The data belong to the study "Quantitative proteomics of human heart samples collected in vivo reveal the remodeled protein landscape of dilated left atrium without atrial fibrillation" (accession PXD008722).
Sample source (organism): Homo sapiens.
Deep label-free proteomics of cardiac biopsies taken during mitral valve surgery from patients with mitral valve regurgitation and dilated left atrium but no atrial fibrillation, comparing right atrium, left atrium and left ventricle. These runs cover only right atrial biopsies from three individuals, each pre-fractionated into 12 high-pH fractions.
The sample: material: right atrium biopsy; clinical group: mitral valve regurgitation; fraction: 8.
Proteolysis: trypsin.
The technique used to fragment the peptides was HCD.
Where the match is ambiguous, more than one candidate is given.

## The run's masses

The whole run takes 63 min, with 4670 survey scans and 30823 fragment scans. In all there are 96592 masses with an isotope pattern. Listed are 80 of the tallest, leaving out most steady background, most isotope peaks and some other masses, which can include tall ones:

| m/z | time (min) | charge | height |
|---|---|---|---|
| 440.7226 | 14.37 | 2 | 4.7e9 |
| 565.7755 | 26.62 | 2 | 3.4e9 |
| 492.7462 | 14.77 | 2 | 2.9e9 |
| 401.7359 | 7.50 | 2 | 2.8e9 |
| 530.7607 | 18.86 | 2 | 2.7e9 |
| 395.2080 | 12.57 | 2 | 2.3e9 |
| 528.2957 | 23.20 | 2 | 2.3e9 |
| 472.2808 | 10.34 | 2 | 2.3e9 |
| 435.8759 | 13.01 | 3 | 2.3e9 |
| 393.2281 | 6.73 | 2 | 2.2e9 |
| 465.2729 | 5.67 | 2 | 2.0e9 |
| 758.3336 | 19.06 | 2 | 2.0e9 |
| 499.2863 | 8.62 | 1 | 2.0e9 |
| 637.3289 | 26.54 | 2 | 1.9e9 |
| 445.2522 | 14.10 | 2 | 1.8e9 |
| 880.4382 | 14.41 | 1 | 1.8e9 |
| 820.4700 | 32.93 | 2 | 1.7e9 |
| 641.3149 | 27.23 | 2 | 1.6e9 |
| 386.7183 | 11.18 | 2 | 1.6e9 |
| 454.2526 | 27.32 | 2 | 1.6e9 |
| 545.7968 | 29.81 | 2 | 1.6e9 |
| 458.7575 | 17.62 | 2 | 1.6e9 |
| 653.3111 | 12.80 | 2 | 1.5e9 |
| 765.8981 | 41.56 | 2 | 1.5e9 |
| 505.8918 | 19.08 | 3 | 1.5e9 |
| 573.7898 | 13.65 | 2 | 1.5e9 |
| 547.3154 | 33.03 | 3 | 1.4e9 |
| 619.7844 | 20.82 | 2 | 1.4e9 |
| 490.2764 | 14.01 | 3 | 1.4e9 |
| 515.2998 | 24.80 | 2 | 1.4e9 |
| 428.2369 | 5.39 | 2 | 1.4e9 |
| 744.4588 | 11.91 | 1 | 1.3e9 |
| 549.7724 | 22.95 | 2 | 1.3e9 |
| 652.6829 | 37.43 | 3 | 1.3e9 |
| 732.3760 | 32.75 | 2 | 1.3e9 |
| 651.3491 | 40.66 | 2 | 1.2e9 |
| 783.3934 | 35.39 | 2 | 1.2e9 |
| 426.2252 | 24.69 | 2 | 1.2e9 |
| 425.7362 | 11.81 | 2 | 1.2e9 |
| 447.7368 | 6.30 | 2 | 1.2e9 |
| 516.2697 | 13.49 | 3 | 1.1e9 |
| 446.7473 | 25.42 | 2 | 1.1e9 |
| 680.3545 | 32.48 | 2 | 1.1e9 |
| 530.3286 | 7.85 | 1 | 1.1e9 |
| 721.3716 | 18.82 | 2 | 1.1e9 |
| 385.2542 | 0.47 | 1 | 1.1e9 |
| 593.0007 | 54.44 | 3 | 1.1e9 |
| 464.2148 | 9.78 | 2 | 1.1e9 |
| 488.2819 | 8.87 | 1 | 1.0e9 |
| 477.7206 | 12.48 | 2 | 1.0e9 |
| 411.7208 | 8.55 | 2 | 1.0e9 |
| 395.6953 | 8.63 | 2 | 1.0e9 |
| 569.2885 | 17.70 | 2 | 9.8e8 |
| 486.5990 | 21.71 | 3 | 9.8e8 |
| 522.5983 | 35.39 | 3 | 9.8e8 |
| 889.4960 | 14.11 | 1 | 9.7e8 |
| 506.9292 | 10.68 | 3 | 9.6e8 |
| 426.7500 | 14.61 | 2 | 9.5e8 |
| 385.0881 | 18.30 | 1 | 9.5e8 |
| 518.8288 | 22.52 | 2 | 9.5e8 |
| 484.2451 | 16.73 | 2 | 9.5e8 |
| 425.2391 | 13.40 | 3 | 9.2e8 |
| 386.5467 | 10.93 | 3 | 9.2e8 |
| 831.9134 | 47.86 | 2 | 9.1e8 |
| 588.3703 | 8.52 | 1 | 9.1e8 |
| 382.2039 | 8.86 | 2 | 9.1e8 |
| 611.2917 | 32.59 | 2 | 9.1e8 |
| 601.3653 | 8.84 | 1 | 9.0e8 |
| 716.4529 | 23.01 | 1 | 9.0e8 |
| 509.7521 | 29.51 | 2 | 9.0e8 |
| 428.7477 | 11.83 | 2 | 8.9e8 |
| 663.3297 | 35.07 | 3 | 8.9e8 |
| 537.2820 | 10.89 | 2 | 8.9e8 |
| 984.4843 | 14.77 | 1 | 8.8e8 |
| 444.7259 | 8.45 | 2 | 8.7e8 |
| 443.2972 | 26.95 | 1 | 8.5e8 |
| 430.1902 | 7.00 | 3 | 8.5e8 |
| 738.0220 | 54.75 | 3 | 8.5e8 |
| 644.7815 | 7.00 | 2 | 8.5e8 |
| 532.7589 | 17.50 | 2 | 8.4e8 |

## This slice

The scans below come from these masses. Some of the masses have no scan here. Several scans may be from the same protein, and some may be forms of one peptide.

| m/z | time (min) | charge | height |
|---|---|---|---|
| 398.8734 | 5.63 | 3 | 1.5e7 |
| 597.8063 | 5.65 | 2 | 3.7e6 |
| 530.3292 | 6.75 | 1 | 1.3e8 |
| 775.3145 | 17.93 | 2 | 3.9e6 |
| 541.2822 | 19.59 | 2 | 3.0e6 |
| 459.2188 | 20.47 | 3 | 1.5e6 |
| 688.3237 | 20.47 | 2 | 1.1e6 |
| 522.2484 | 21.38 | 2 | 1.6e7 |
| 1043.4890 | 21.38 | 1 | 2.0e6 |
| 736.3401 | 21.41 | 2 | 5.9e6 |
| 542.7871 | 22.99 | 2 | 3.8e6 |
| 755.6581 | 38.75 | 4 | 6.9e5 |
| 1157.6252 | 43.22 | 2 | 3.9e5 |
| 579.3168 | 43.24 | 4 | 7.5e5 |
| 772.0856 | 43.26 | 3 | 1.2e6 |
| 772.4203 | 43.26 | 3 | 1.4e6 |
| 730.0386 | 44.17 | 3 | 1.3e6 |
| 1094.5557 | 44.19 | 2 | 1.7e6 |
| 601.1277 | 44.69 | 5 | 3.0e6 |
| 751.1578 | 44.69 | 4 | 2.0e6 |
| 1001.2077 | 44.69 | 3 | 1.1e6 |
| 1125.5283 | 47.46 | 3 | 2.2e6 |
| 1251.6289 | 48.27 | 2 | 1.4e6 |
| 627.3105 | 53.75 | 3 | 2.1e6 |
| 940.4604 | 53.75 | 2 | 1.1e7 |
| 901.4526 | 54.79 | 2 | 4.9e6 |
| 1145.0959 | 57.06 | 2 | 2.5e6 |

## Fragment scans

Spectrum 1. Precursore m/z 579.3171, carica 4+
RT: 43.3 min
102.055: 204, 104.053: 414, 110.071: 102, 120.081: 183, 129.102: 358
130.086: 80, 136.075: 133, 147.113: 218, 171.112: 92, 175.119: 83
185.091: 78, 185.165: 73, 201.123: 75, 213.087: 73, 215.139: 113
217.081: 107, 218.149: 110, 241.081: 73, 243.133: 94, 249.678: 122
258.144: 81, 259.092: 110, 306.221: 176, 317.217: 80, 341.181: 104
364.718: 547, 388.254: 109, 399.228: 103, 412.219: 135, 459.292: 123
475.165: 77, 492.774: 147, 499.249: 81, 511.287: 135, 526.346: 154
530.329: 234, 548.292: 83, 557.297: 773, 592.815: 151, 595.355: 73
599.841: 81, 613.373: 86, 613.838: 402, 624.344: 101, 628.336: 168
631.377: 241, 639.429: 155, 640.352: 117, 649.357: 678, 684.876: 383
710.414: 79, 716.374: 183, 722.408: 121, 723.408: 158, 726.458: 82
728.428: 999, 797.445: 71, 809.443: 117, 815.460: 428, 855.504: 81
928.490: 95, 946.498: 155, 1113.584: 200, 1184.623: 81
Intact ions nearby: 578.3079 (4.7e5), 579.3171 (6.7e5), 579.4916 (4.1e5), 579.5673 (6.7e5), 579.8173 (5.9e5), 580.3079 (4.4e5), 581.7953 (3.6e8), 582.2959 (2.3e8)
Proposed sequence: RKGAILSEEELAAMSPTAAAVAK
Conf.: 99%
From: Nucleoprotein TPR (TPR, P12270)
Fragment annotation: 102.055 imm E; 104.053 imm M; 129.102 y(1)-H2O; 130.086 y(1)-NH3; 147.113 y(1); 171.112 internal AV; 185.091 internal SP; 201.123 y(2)-NH3; 215.139 internal EL-CO; 217.081 internal SE; 218.149 y(2); 241.081 internal EE-H2O; 243.133 internal EL; 259.092 internal EE; 317.217 y(3); 341.181 internal PTAA; 364.718 y(8)++; 388.254 y(4); 399.228 y(9)-H2O++; 412.219 internal PTAAA; 459.292 y(5); 475.165 internal SEEE; 492.774 b(9)++; 511.287 internal PTAAAV; 526.346 b(5); 530.329 y(6); 548.292 b(10)-H2O++; 557.297 b(10)++; 592.815 y(13)-NH3++; 613.838 b(11)++; 631.377 y(7); 639.429 b(6); 640.352 b(12)-H2O++; 649.357 b(12)++; 684.876 b(13)++; 710.414 y(8)-H2O; 726.458 b(7); 728.428 y(8); 797.445 y(9)-H2O; 815.460 y(9); 855.504 b(8); 946.498 y(10); 1113.584 b(10); 1184.623 y(13)-NH3

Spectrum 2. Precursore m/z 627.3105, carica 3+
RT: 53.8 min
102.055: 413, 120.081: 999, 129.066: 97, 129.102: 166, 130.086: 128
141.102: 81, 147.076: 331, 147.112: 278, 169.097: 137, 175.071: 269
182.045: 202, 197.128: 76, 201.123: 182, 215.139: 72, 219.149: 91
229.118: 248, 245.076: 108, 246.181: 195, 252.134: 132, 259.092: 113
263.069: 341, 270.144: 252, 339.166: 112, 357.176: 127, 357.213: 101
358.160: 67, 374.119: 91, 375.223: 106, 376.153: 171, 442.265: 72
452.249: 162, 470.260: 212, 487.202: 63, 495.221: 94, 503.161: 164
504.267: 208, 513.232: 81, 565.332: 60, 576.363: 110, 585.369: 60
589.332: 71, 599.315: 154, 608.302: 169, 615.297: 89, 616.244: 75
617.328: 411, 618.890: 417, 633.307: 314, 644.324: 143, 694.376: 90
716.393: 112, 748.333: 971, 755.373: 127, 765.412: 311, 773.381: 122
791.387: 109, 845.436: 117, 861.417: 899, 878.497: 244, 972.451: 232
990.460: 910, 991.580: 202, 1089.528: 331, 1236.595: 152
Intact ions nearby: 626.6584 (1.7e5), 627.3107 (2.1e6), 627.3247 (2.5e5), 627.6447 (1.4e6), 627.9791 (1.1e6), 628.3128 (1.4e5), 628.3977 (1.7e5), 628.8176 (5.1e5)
Proposed sequence: SSPATSLFVELDEEEVK
Conf.: 99%
From: Bcl-2-like protein 13 (BCL2L13, Q9BXK5)
Fragment annotation: 102.055 imm E; 120.081 imm F; 129.102 y(1)-H2O; 130.086 y(1)-NH3; 141.102 internal PA-CO; 147.076 a(2); 147.112 y(1); 169.097 internal PA; 175.071 b(2); 201.123 internal SL; 229.118 internal VE; 245.076 internal DE; 246.181 y(2); 252.134 internal PAT-H2O; 259.092 internal EE; 270.144 internal PAT; 357.176 internal SPAT; 357.213 y(3)-H2O; 358.160 internal ELD; 374.119 internal DEE; 375.223 y(3); 470.260 internal PATSL; 487.202 internal ELDE; 503.161 internal DEEE; 504.267 y(4); 513.232 b(6)-H2O; 615.297 y(5)-H2O; 617.328 internal PATSLF; 633.307 y(5); 644.324 b(7); 748.333 y(6); 773.381 b(8)-H2O; 791.387 b(8); 861.417 y(7); 972.451 y(8)-H2O; 990.460 y(8); 1089.528 y(9); 1236.595 y(10)

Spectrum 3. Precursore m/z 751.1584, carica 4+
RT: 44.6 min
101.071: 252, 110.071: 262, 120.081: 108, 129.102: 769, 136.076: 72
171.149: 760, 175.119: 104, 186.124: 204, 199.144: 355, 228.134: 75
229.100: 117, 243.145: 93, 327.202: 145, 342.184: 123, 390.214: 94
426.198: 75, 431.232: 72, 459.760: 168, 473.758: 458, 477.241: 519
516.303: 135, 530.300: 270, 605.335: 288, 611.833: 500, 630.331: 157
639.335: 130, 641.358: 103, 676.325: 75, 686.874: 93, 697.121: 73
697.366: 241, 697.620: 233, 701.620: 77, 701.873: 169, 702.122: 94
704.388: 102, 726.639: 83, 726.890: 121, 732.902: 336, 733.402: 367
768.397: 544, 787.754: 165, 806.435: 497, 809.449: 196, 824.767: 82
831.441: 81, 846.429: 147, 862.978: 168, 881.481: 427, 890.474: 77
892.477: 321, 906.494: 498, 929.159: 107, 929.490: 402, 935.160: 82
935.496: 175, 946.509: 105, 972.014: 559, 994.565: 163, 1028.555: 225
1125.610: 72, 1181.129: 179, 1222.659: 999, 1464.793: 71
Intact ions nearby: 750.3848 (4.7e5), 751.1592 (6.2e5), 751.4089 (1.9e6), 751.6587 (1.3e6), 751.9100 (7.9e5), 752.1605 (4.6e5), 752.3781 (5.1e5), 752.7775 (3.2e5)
Proposed sequence: VVQGKEPAHLMSLFGGKPMIIYKGGTSR
Conf.: 99%
From: Gelsolin (GSN, P06396)
Fragment annotation: 101.071 imm Q; 110.071 imm H; 120.081 imm F; 136.076 imm Y; 171.149 a(2); 175.119 y(1); 186.124 internal GK; 199.144 b(2); 228.134 internal VQ; 229.100 internal PM; 243.145 internal GGK; 327.202 b(3); 342.184 internal PMI; 390.214 internal FGGK; 473.758 b(9)++; 477.241 y(5); 530.300 b(10)++; 605.335 y(6); 611.833 y(11)++; 630.331 b(12)-H2O++; 639.335 b(12)++; 641.358 b(6); 686.874 b(13)-H2O++; 701.620 y(26)++++; 701.873 y(26)++++ M+1; 702.122 y(26)++++ M+2; 704.388 y(13)++; 732.902 y(14)++; 733.402 y(14)++ M+1; 768.397 y(7); 787.754 y(22)+++; 806.435 y(15)++; 809.449 b(8); 862.978 y(16)++; 881.481 y(8); 890.474 b(17)++; 892.477 y(25)+++; 906.494 y(17)++; 929.490 b(9)-NH3; 935.160 y(26)+++; 935.496 y(26)+++ M+1; 946.509 b(9); 972.014 y(18)++; 994.565 y(9); 1028.555 y(19)++; 1125.610 y(10); 1181.129 y(22)++; 1222.659 y(11); 1464.793 y(14)

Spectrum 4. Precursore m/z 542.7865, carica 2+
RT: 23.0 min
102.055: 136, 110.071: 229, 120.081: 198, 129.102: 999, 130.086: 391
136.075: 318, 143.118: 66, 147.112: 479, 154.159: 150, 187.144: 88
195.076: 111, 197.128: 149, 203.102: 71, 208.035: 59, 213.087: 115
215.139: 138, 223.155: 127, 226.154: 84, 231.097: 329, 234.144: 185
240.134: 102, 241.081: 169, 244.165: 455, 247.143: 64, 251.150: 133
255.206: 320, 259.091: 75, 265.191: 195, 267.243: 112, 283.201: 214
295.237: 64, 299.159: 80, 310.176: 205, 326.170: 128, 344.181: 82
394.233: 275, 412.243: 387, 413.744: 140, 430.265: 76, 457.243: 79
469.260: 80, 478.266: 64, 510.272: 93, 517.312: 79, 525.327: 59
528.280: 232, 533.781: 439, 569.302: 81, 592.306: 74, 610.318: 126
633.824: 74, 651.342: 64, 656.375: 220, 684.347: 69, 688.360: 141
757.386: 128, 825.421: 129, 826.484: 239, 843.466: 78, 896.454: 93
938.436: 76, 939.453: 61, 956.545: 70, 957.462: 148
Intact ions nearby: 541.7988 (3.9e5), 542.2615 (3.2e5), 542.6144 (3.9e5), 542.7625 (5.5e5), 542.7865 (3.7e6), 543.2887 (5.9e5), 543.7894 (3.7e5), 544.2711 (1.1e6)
Proposed sequence: EEGLKAFYK
Conf.: 99%
From: Solute carrier family 25 member 3 (SLC25A3, Q00325)
Fragment annotation: 102.055 a(1); 120.081 imm F; 129.102 y(1)-H2O; 130.086 y(1)-NH3; 136.075 imm Y; 147.112 y(1); 231.097 a(2); 241.081 b(2)-H2O; 259.091 b(2); 310.176 y(2); 413.744 y(7)++; 457.243 y(3); 469.260 y(8)-H2O++; 478.266 y(8)++; 510.272 y(4)-H2O; 528.280 y(4); 533.781 prec-H2O++; 610.318 b(6)-H2O; 656.375 y(5); 757.386 b(7)-H2O; 826.484 y(7)
Another precursor seems to contribute: GSLTEGALAHSGNPVSK, 3+, precursor 542.28. Ions: 234.144 y(2); 430.265 y(4); 688.360 y(7); 825.421 y(8); 896.454 y(9)

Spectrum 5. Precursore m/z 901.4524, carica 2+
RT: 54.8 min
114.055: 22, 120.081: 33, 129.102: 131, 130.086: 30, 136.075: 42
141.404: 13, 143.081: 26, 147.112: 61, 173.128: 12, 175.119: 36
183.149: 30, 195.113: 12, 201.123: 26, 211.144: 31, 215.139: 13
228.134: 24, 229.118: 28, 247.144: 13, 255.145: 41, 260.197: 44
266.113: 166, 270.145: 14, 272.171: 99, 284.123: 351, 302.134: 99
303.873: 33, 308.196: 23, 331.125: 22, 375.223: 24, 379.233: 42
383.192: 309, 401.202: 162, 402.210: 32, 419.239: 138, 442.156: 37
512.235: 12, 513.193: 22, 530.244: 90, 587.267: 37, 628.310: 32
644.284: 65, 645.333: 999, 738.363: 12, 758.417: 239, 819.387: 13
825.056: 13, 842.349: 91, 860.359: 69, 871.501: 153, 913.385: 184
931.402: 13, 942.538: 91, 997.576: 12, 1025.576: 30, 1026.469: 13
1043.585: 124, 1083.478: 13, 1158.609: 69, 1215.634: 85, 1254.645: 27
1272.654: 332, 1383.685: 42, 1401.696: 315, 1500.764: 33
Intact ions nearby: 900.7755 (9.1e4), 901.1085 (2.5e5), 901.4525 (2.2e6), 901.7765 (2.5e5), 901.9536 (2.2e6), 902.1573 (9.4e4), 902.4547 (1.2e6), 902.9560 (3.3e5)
Proposed sequence: [+42.0106]-ASTVEGGDTALLPEFPR
Conf.: 99%
From: Peroxisomal acyl-coenzyme A oxidase 3 (ACOX3, O15254)
Fragment annotation: 114.055 b(1); 120.081 imm F; 173.128 internal TV-CO; 175.119 y(1); 183.149 internal LP-CO; 201.123 internal TV; 211.144 internal LP; 229.118 internal VE; 255.145 y(2)-NH3; 272.171 y(2); 284.123 b(3)-H2O; 302.134 b(3); 331.125 internal GGDT; 383.192 b(4)-H2O; 401.202 b(4); 402.210 y(3)-NH3; 419.239 y(3); 512.235 b(5)-H2O; 530.244 b(5); 587.267 b(6); 628.310 y(5)-NH3; 644.284 b(7); 645.333 y(5); 758.417 y(6); 842.349 b(9)-H2O; 860.359 b(9); 871.501 y(7); 913.385 b(10)-H2O; 931.402 b(10); 942.538 y(8); 1025.576 y(9)-H2O; 1026.469 b(11)-H2O; 1043.585 y(9); 1158.609 y(10); 1215.634 y(11); 1272.654 y(12); 1401.696 y(13); 1500.764 y(14)

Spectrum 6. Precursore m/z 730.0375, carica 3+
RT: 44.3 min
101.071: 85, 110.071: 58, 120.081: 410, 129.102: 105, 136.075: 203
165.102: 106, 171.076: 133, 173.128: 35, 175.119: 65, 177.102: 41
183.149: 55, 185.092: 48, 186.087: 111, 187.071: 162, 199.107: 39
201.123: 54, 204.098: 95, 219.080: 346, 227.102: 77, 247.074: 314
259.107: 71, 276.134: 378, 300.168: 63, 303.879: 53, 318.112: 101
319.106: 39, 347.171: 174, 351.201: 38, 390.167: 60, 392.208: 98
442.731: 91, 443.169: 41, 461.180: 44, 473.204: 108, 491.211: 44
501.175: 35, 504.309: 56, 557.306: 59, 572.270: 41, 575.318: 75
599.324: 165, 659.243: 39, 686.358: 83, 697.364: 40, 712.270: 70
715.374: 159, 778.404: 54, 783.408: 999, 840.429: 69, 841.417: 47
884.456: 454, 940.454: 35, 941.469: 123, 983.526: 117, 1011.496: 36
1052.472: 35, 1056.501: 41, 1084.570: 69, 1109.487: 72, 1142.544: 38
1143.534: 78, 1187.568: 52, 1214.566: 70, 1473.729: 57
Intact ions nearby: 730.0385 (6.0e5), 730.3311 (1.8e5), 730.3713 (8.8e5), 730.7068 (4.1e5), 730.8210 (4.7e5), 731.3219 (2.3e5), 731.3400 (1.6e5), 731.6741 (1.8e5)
Proposed sequence: FQAPISAPEYTVTPSPQQAR
Conf.: 99%
From: Mitochondrial fission factor (MFF, Q9GZY8)
Fragment annotation: 101.071 imm Q; 120.081 imm F; 136.075 imm Y; 173.128 internal IS-CO; 175.119 y(1); 185.092 internal PS; 199.107 internal TP; 201.123 internal IS; 227.102 internal PE; 259.107 b(2)-NH3; 276.134 b(2); 300.168 y(5)++; 347.171 b(3); 390.167 internal PEY; 392.208 y(7)++; 442.731 y(8)++; 491.211 internal PEYT; 557.306 b(5); 599.324 y(5); 686.358 y(6); 697.364 b(7)-H2O; 715.374 b(7); 783.408 y(7); 884.456 y(8); 941.469 b(9); 983.526 y(9); 1084.570 y(10); 1187.568 b(11)-H2O; 1473.729 y(13)

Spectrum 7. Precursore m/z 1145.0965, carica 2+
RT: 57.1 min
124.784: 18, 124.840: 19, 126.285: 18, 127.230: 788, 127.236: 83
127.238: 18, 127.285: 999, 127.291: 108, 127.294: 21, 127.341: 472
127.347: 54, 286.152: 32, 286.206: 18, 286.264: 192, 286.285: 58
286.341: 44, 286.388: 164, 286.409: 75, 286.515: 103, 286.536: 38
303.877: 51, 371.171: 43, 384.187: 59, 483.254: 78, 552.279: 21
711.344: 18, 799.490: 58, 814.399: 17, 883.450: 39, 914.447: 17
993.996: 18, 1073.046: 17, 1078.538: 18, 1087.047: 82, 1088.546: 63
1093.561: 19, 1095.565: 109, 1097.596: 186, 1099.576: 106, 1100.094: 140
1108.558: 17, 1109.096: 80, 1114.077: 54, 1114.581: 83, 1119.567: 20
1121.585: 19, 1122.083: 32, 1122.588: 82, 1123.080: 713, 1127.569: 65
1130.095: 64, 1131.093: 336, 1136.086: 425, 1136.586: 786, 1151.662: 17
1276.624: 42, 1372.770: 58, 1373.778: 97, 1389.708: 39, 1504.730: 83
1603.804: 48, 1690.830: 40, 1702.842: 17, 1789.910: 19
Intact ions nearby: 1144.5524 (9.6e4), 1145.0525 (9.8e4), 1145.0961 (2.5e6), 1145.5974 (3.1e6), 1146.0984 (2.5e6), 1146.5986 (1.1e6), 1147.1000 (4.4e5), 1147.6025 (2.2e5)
Proposed sequence: not identified

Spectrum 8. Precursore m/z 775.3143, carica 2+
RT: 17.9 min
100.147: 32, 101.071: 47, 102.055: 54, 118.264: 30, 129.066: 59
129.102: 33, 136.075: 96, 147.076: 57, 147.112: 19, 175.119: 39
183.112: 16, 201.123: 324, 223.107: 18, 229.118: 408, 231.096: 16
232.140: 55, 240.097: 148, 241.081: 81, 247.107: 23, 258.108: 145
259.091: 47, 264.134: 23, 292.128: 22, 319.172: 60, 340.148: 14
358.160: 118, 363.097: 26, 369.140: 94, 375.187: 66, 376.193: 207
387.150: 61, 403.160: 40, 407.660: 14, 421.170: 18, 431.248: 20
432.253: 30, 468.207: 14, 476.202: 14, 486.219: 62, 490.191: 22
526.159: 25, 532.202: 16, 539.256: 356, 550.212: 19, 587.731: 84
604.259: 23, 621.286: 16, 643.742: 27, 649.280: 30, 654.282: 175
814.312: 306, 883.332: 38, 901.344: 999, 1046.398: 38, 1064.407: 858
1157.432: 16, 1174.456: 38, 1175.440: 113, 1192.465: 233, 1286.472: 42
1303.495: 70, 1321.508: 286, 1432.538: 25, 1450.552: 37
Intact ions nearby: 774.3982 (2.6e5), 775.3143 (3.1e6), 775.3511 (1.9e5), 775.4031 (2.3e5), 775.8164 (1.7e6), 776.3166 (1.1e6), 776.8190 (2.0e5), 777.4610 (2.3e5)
Proposed sequence: VEEQYSC[+57.0215]DYGSGR
Conf.: 99%
From: Solute carrier family 25 member 3 (SLC25A3, Q00325)
Fragment annotation: 101.071 imm Q; 102.055 imm E; 136.075 imm Y; 175.119 y(1); 201.123 a(2); 229.118 b(2); 231.096 internal EE-CO; 232.140 y(2); 240.097 internal EQ-H2O; 241.081 internal EE-H2O; 258.108 internal EQ; 259.091 internal EE; 264.134 internal QY-CO; 292.128 internal QY; 319.172 y(3); 340.148 b(3)-H2O; 358.160 b(3); 363.097 internal SC[+57.0215]D; 369.140 internal EEQ-H2O; 376.193 y(4); 387.150 internal EEQ; 403.160 internal EQY-H2O; 407.660 y(7)++; 421.170 internal EQY; 468.207 b(4)-H2O; 486.219 b(4); 526.159 internal YSC[+57.0215]D; 539.256 y(5); 550.212 internal EEQY; 587.731 y(10)-H2O++; 621.286 a(5); 649.280 b(5); 654.282 y(6); 814.312 y(7); 883.332 y(8)-H2O; 901.344 y(8); 1046.398 y(9)-H2O; 1064.407 y(9); 1175.440 y(10)-NH3; 1192.465 y(10); 1303.495 y(11)-H2O; 1321.508 y(11); 1432.538 y(12)-H2O; 1450.552 y(12)

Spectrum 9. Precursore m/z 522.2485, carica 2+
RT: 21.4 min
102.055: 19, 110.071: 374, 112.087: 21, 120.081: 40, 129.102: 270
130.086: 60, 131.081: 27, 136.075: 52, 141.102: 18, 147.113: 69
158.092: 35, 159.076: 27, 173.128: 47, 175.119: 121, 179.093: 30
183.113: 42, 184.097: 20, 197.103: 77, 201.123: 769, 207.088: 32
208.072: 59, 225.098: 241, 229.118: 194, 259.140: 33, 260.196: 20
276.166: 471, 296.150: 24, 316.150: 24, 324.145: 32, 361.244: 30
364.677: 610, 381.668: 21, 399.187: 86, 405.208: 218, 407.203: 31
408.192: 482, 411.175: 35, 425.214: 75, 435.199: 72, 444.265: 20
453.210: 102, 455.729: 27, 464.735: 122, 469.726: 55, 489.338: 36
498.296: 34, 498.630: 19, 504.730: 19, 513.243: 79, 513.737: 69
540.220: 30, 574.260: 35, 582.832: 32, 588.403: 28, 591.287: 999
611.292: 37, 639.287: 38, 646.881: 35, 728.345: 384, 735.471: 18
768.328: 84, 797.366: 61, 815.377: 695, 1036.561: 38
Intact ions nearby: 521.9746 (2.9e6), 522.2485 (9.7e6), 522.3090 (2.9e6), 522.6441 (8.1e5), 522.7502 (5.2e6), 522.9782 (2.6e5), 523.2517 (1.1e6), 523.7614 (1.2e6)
Proposed sequence: DLSHWETR
Conf.: 99%
From: Transport and Golgi organization protein 2 homolog (TANGO2, Q6ICL3)
Fragment annotation: 102.055 imm E; 110.071 imm H; 112.087 imm R-NH3; 158.092 y(1)-NH3; 175.119 y(1); 197.103 internal SH-CO; 201.123 a(2); 207.088 internal SH-H2O; 225.098 internal SH; 229.118 b(2); 259.140 y(2)-NH3; 276.166 y(2); 296.150 y(4)++; 316.150 b(3); 324.145 internal HW; 364.677 y(5)++; 399.187 y(6)-H2O++; 405.208 y(3); 408.192 y(6)++; 411.175 internal SHW; 425.214 a(4); 453.210 b(4); 455.729 y(7)-H2O++; 464.735 y(7)++; 513.243 prec-H2O++; 513.737 prec-NH3++; 540.220 internal SHWE; 574.260 y(4)-NH3; 591.287 y(4); 611.292 a(5); 639.287 b(5); 728.345 y(5); 768.328 b(6); 797.366 y(6)-H2O; 815.377 y(6)

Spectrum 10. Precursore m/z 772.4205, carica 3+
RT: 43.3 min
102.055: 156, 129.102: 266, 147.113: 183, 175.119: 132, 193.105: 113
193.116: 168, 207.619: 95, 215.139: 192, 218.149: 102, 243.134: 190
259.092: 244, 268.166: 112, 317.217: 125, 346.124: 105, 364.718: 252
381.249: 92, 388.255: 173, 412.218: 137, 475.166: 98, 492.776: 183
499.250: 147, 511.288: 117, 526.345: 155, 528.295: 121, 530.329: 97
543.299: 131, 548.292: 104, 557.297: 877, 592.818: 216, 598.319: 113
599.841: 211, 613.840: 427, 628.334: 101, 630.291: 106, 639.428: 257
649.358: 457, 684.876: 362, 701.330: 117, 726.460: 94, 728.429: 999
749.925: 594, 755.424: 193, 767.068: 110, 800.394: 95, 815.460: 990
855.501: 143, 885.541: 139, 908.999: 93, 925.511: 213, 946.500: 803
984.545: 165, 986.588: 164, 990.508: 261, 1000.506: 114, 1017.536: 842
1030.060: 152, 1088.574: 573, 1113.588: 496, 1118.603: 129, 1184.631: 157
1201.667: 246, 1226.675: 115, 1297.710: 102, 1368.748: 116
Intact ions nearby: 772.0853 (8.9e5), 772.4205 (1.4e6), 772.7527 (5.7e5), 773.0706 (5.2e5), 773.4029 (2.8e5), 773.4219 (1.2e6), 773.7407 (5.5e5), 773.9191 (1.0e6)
Proposed sequence: RKGAILSEEELAAMSPTAAAVAK isolated at M+1
Conf.: 99%
From: Nucleoprotein TPR (TPR, P12270)
Fragment annotation: 102.055 imm E; 129.102 y(1)-H2O; 147.113 y(1); 215.139 internal EL-CO; 218.149 y(2); 243.134 internal EL; 259.092 internal EE; 317.217 y(3); 346.124 internal SEE; 364.718 y(8)++; 388.255 y(4); 412.218 internal PTAAA; 475.166 internal SEEE; 492.776 b(9)++; 511.288 internal PTAAAV; 526.345 b(5); 530.329 y(6); 548.292 b(10)-H2O++; 557.297 b(10)++; 592.818 y(13)-NH3++; 613.840 b(11)++; 639.428 b(6); 649.358 b(12)++; 684.876 b(13)++; 726.460 b(7); 728.429 y(8); 815.460 y(9); 855.501 b(8); 946.500 y(10); 984.545 b(9); 990.508 b(20)-H2O++; 1000.506 y(11)-NH3; 1017.536 y(11); 1088.574 y(12); 1113.588 b(10); 1184.631 y(13)-NH3; 1201.667 y(13); 1226.675 b(11); 1297.710 b(12); 1368.748 b(13)

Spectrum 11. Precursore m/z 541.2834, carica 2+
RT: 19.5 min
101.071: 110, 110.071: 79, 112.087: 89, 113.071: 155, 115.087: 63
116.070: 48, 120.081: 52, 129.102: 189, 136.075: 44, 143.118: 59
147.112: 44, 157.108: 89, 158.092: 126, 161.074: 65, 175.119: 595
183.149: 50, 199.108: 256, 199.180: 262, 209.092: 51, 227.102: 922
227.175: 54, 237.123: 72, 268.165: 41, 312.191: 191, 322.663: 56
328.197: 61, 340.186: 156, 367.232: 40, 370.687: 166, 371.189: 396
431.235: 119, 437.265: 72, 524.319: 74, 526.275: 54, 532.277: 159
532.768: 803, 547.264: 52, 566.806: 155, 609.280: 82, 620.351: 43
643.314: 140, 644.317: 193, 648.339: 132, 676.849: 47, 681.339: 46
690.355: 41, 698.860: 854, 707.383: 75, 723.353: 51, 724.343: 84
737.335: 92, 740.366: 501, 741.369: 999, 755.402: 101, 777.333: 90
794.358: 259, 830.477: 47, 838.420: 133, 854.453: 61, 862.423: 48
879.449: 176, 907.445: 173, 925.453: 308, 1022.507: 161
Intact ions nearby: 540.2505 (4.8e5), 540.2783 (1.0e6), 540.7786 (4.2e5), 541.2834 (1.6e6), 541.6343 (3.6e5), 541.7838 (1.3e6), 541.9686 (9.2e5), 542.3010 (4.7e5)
Proposed sequence: RSMSFQGIR
Conf.: 99%
From: Desmoplakin (DSP, P15924)
Fragment annotation: 101.071 imm Q; 112.087 imm R-NH3; 120.081 imm F; 157.108 y(1)-H2O; 158.092 y(1)-NH3; 175.119 y(1); 328.197 y(3)-NH3; 532.277 prec-H2O++; 532.768 prec-NH3++; 609.280 b(5); 620.351 y(5); 690.355 y(6)-NH3; 707.383 y(6); 737.335 b(6); 777.333 b(7)-NH3; 794.358 b(7); 838.420 y(7); 879.449 a(8); 907.445 b(8); 925.453 y(8)

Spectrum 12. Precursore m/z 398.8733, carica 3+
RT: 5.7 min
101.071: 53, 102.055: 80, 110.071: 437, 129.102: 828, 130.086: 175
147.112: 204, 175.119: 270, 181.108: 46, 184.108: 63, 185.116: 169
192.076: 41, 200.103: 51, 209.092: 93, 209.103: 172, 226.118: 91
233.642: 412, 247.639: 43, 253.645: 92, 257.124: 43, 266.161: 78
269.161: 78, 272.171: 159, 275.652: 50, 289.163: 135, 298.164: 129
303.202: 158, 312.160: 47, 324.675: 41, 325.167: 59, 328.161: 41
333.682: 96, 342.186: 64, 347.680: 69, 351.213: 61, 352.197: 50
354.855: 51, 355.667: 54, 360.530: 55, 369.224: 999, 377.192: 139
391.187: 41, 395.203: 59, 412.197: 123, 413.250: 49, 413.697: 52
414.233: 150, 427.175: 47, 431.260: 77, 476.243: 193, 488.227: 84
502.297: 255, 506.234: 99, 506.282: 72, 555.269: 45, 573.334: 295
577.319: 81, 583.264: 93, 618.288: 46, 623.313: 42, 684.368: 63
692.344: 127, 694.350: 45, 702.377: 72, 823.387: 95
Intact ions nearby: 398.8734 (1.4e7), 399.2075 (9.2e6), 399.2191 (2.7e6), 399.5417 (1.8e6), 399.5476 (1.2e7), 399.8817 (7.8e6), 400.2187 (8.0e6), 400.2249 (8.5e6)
Proposed sequence: DKKMDAHPPR
Conf.: 99%
From: Gelsolin (GSN, P06396)
Fragment annotation: 110.071 imm H; 175.119 y(1); 185.116 y(3)++; 226.118 b(2)-H2O; 253.645 y(4)++; 272.171 y(2); 289.163 y(5)++; 351.213 y(3)-H2O; 352.197 y(3)-NH3; 360.530 y(9)+++; 369.224 y(3); 412.197 y(7)++; 413.697 b(7)++; 476.243 y(8)++; 506.282 y(4); 577.319 y(5); 618.288 b(5); 692.344 y(6); 823.387 y(7)
Another precursor seems to contribute: HKEVEAAQGVK, 3+, precursor 399.22. Ions: 147.112 y(1); 266.161 b(2); 303.202 y(3); 395.203 b(3); 431.260 y(4); 502.297 y(5); 573.334 y(6); 623.313 b(5); 694.350 b(6); 702.377 y(7)

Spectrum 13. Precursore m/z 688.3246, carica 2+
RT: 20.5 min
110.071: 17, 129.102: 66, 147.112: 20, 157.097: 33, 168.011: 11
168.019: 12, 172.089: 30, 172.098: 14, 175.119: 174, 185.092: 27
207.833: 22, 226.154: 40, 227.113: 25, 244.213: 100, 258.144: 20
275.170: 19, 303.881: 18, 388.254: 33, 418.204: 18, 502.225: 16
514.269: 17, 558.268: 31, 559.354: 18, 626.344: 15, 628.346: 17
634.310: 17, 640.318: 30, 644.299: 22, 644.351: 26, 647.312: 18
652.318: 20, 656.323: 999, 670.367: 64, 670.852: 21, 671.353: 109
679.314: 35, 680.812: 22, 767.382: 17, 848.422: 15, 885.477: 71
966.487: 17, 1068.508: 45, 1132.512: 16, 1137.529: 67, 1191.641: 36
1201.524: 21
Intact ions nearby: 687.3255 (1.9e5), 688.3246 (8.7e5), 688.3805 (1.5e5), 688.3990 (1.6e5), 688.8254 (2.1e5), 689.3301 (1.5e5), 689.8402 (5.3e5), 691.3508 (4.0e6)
Proposed sequence: SRGYGFVTM[+15.9949]ADR
Conf.: 90%
From: RNA-binding protein 24 (RBM24, Q9BX46) (or a close relative)
Fragment annotation: 175.119 y(1); 227.113 b(2)-NH3; 656.323 prec-CH4SO++; 679.314 prec-H2O++; 767.382 b(7); 848.422 y(8)-CH4SO; 1068.508 b(10)-H2O; 1132.512 y(10); 1137.529 b(11)-CH4SO; 1201.524 b(11)

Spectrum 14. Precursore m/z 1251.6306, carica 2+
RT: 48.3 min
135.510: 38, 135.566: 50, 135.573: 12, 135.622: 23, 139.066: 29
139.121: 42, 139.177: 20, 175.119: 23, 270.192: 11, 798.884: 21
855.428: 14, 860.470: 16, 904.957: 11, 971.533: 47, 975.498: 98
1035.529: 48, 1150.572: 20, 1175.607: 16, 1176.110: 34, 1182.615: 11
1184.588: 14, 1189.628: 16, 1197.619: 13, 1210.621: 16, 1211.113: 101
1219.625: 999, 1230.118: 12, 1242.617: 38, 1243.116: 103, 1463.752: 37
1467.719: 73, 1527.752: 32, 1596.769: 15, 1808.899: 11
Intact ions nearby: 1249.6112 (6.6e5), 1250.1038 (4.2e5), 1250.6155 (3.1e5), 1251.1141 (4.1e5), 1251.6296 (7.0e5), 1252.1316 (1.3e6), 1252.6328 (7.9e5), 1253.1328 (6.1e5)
Proposed sequence: RIPIHNEDITYDELVLM[+15.9949]MQR
Conf.: 50%
Alternatives: RIPIHNEDITYDELVLMM[+15.9949]QR, 50%
Too few site-determining ions to place the modification firmly.
From: Protein TFG (TFG, Q92734)
Fragment annotation (best match): 175.119 y(1); 270.192 b(2); 798.884 b(13)++; 855.428 b(14)++; 860.470 b(7); 904.957 b(15)++; 971.533 y(8)-CH4SO; 975.498 b(8); 1035.529 y(8); 1189.628 b(10); 1219.625 prec-CH4SO++; 1242.617 prec-H2O++; 1243.116 prec-NH3++; 1463.752 y(12)-CH4SO; 1467.719 b(12); 1527.752 y(12); 1596.769 b(13); 1808.899 b(15)

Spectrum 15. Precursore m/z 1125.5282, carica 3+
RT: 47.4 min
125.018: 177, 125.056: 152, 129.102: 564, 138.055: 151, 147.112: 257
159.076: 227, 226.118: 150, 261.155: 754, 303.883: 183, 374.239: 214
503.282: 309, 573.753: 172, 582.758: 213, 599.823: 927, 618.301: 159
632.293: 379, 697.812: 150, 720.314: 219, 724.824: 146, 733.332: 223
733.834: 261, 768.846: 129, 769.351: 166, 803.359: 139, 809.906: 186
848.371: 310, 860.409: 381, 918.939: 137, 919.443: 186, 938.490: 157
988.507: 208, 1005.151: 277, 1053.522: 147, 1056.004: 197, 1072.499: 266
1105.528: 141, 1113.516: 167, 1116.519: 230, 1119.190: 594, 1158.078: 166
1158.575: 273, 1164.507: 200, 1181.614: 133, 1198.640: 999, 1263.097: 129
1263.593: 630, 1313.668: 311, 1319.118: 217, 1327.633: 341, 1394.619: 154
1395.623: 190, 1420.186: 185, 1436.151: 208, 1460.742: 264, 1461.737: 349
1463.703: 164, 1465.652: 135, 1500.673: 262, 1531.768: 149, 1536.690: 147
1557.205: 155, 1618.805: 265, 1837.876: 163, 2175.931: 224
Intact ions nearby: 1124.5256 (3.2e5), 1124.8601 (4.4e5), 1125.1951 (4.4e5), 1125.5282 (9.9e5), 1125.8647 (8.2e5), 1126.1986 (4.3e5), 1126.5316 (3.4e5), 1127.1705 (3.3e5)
Proposed sequence: SASDSSGKQSTQVMAASMSAFDPLKNQDEINK isolated at M+2
Conf.: 99%
From: Protein TFG (TFG, Q92734)
Fragment annotation: 129.102 y(1)-H2O; 147.112 y(1); 159.076 b(2); 261.155 y(2); 374.239 y(3); 503.282 y(4); 573.753 b(12)-H2O++; 582.758 b(12)++; 599.823 y(10)++; 632.293 b(13)++; 697.812 b(14)++; 720.314 b(8); 724.824 b(15)-NH3++; 733.332 b(15)++; 733.834 b(15)++ M+1; 768.846 b(16)++; 769.351 b(16)++ M+1; 803.359 b(17)-H2O++; 809.906 y(14)++; 848.371 b(9); 860.409 y(7); 918.939 y(16)++; 919.443 y(16)++ M+1; 988.507 y(8); 1119.190 prec-NH3+++; 1164.507 b(12); 1181.614 y(10)-NH3; 1198.640 y(10); 1263.097 y(23)++; 1263.593 y(23)++ M+1; 1313.668 y(11); 1394.619 b(14); 1395.623 b(14) M+1; 1460.742 y(12); 1461.737 y(12) M+1; 1465.652 b(15); 1531.768 y(13); 1536.690 b(16); 1618.805 y(14)

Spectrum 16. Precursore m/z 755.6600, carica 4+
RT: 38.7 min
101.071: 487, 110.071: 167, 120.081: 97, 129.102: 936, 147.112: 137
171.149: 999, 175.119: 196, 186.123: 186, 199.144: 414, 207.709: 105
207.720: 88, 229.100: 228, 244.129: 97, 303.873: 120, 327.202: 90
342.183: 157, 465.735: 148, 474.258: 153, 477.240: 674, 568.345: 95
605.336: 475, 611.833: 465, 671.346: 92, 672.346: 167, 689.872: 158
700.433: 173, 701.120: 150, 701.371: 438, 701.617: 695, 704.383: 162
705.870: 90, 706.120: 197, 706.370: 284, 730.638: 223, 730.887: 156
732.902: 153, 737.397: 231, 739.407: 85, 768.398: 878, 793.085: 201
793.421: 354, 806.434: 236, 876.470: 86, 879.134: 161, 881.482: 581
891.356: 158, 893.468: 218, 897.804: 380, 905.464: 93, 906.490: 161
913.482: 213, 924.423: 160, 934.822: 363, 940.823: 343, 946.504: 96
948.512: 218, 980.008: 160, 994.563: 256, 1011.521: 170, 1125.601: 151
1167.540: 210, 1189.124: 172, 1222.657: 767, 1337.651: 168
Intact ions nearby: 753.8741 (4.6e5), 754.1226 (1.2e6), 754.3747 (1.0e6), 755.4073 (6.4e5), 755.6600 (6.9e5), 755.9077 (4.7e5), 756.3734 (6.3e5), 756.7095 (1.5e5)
Proposed sequence: VVQGKEPAHLM[+15.9949]SLFGGKPMIIYKGGTSR isolated at M+2
Conf.: 98%
From: Gelsolin (GSN, P06396)
Fragment annotation: 101.071 imm Q; 110.071 imm H; 120.081 imm F; 171.149 a(2); 175.119 y(1); 186.123 internal GK; 199.144 b(2); 229.100 internal PM; 327.202 b(3); 342.183 internal PMI; 477.240 y(5); 605.336 y(6); 611.833 y(11)++; 704.383 y(13)++; 732.902 y(14)++; 768.398 y(7); 793.085 y(22)+++; 793.421 y(22)+++ M+1; 806.434 y(15)++; 881.482 y(8); 897.804 y(25)+++; 906.490 y(17)++; 946.504 b(9); 980.008 y(18)++; 994.563 y(9); 1125.601 y(10); 1189.124 y(22)++; 1222.657 y(11)

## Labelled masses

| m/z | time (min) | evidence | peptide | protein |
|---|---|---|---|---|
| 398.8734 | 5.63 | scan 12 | DKKMDAHPPR | GSN |
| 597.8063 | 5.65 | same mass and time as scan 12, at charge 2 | DKKMDAHPPR | GSN |
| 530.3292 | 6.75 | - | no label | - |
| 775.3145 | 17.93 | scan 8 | VEEQYSC[+57.0215]DYGSGR | SLC25A3 |
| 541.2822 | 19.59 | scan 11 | RSMSFQGIR | DSP |
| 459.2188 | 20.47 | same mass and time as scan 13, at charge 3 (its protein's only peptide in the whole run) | SRGYGFVTM[+15.9949]ADR | RBM24 (or a close relative) (rests on one peptide) |
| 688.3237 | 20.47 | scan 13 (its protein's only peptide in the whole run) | SRGYGFVTM[+15.9949]ADR | RBM24 (or a close relative) (rests on one peptide) |
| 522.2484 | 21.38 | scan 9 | DLSHWETR | TANGO2 |
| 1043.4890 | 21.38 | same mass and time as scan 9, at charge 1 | DLSHWETR | TANGO2 |
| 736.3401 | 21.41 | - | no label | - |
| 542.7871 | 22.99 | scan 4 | EEGLKAFYK | SLC25A3 |
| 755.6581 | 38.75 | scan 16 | VVQGKEPAHLM[+15.9949]SLFGGKPMIIYKGGTSR isolated at M+2 | GSN |
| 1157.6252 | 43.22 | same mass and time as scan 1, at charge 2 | RKGAILSEEELAAMSPTAAAVAK | TPR |
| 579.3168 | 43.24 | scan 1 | RKGAILSEEELAAMSPTAAAVAK | TPR |
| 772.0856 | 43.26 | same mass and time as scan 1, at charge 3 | RKGAILSEEELAAMSPTAAAVAK | TPR |
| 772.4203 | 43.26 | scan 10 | RKGAILSEEELAAMSPTAAAVAK isolated at M+1 | TPR |
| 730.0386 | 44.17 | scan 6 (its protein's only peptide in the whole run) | FQAPISAPEYTVTPSPQQAR | MFF (rests on one peptide) |
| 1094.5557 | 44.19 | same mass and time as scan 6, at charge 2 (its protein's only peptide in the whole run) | FQAPISAPEYTVTPSPQQAR | MFF (rests on one peptide) |
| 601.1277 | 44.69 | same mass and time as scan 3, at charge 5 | VVQGKEPAHLMSLFGGKPMIIYKGGTSR | GSN |
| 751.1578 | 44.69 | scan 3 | VVQGKEPAHLMSLFGGKPMIIYKGGTSR | GSN |
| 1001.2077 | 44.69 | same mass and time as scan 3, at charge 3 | VVQGKEPAHLMSLFGGKPMIIYKGGTSR | GSN |
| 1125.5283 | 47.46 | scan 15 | SASDSSGKQSTQVMAASMSAFDPLKNQDEINK isolated at M+2 | TFG |
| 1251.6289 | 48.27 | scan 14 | RIPIHNEDITYDELVLM[+15.9949]MQR (site uncertain) | TFG |
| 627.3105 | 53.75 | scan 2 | SSPATSLFVELDEEEVK | BCL2L13 |
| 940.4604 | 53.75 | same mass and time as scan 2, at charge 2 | SSPATSLFVELDEEEVK | BCL2L13 |
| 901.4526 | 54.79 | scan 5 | [+42.0106]-ASTVEGGDTALLPEFPR | ACOX3 |
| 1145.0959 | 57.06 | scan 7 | no label | - |

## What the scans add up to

- Scans 3, 12 and 16: 2 peptides of Gelsolin (GSN, P06396). These scans cover residues 526-553 and 659-668 of its 782 residues.
- Scans 4 and 8: 2 peptides of Solute carrier family 25 member 3 (SLC25A3, Q00325). These scans cover residues 51-63 and 210-218 of its 362 residues.
- Scans 14 and 15: 2 peptides of Protein TFG (TFG, Q92734). These scans cover residues 23-42 and 148-179 of its 400 residues.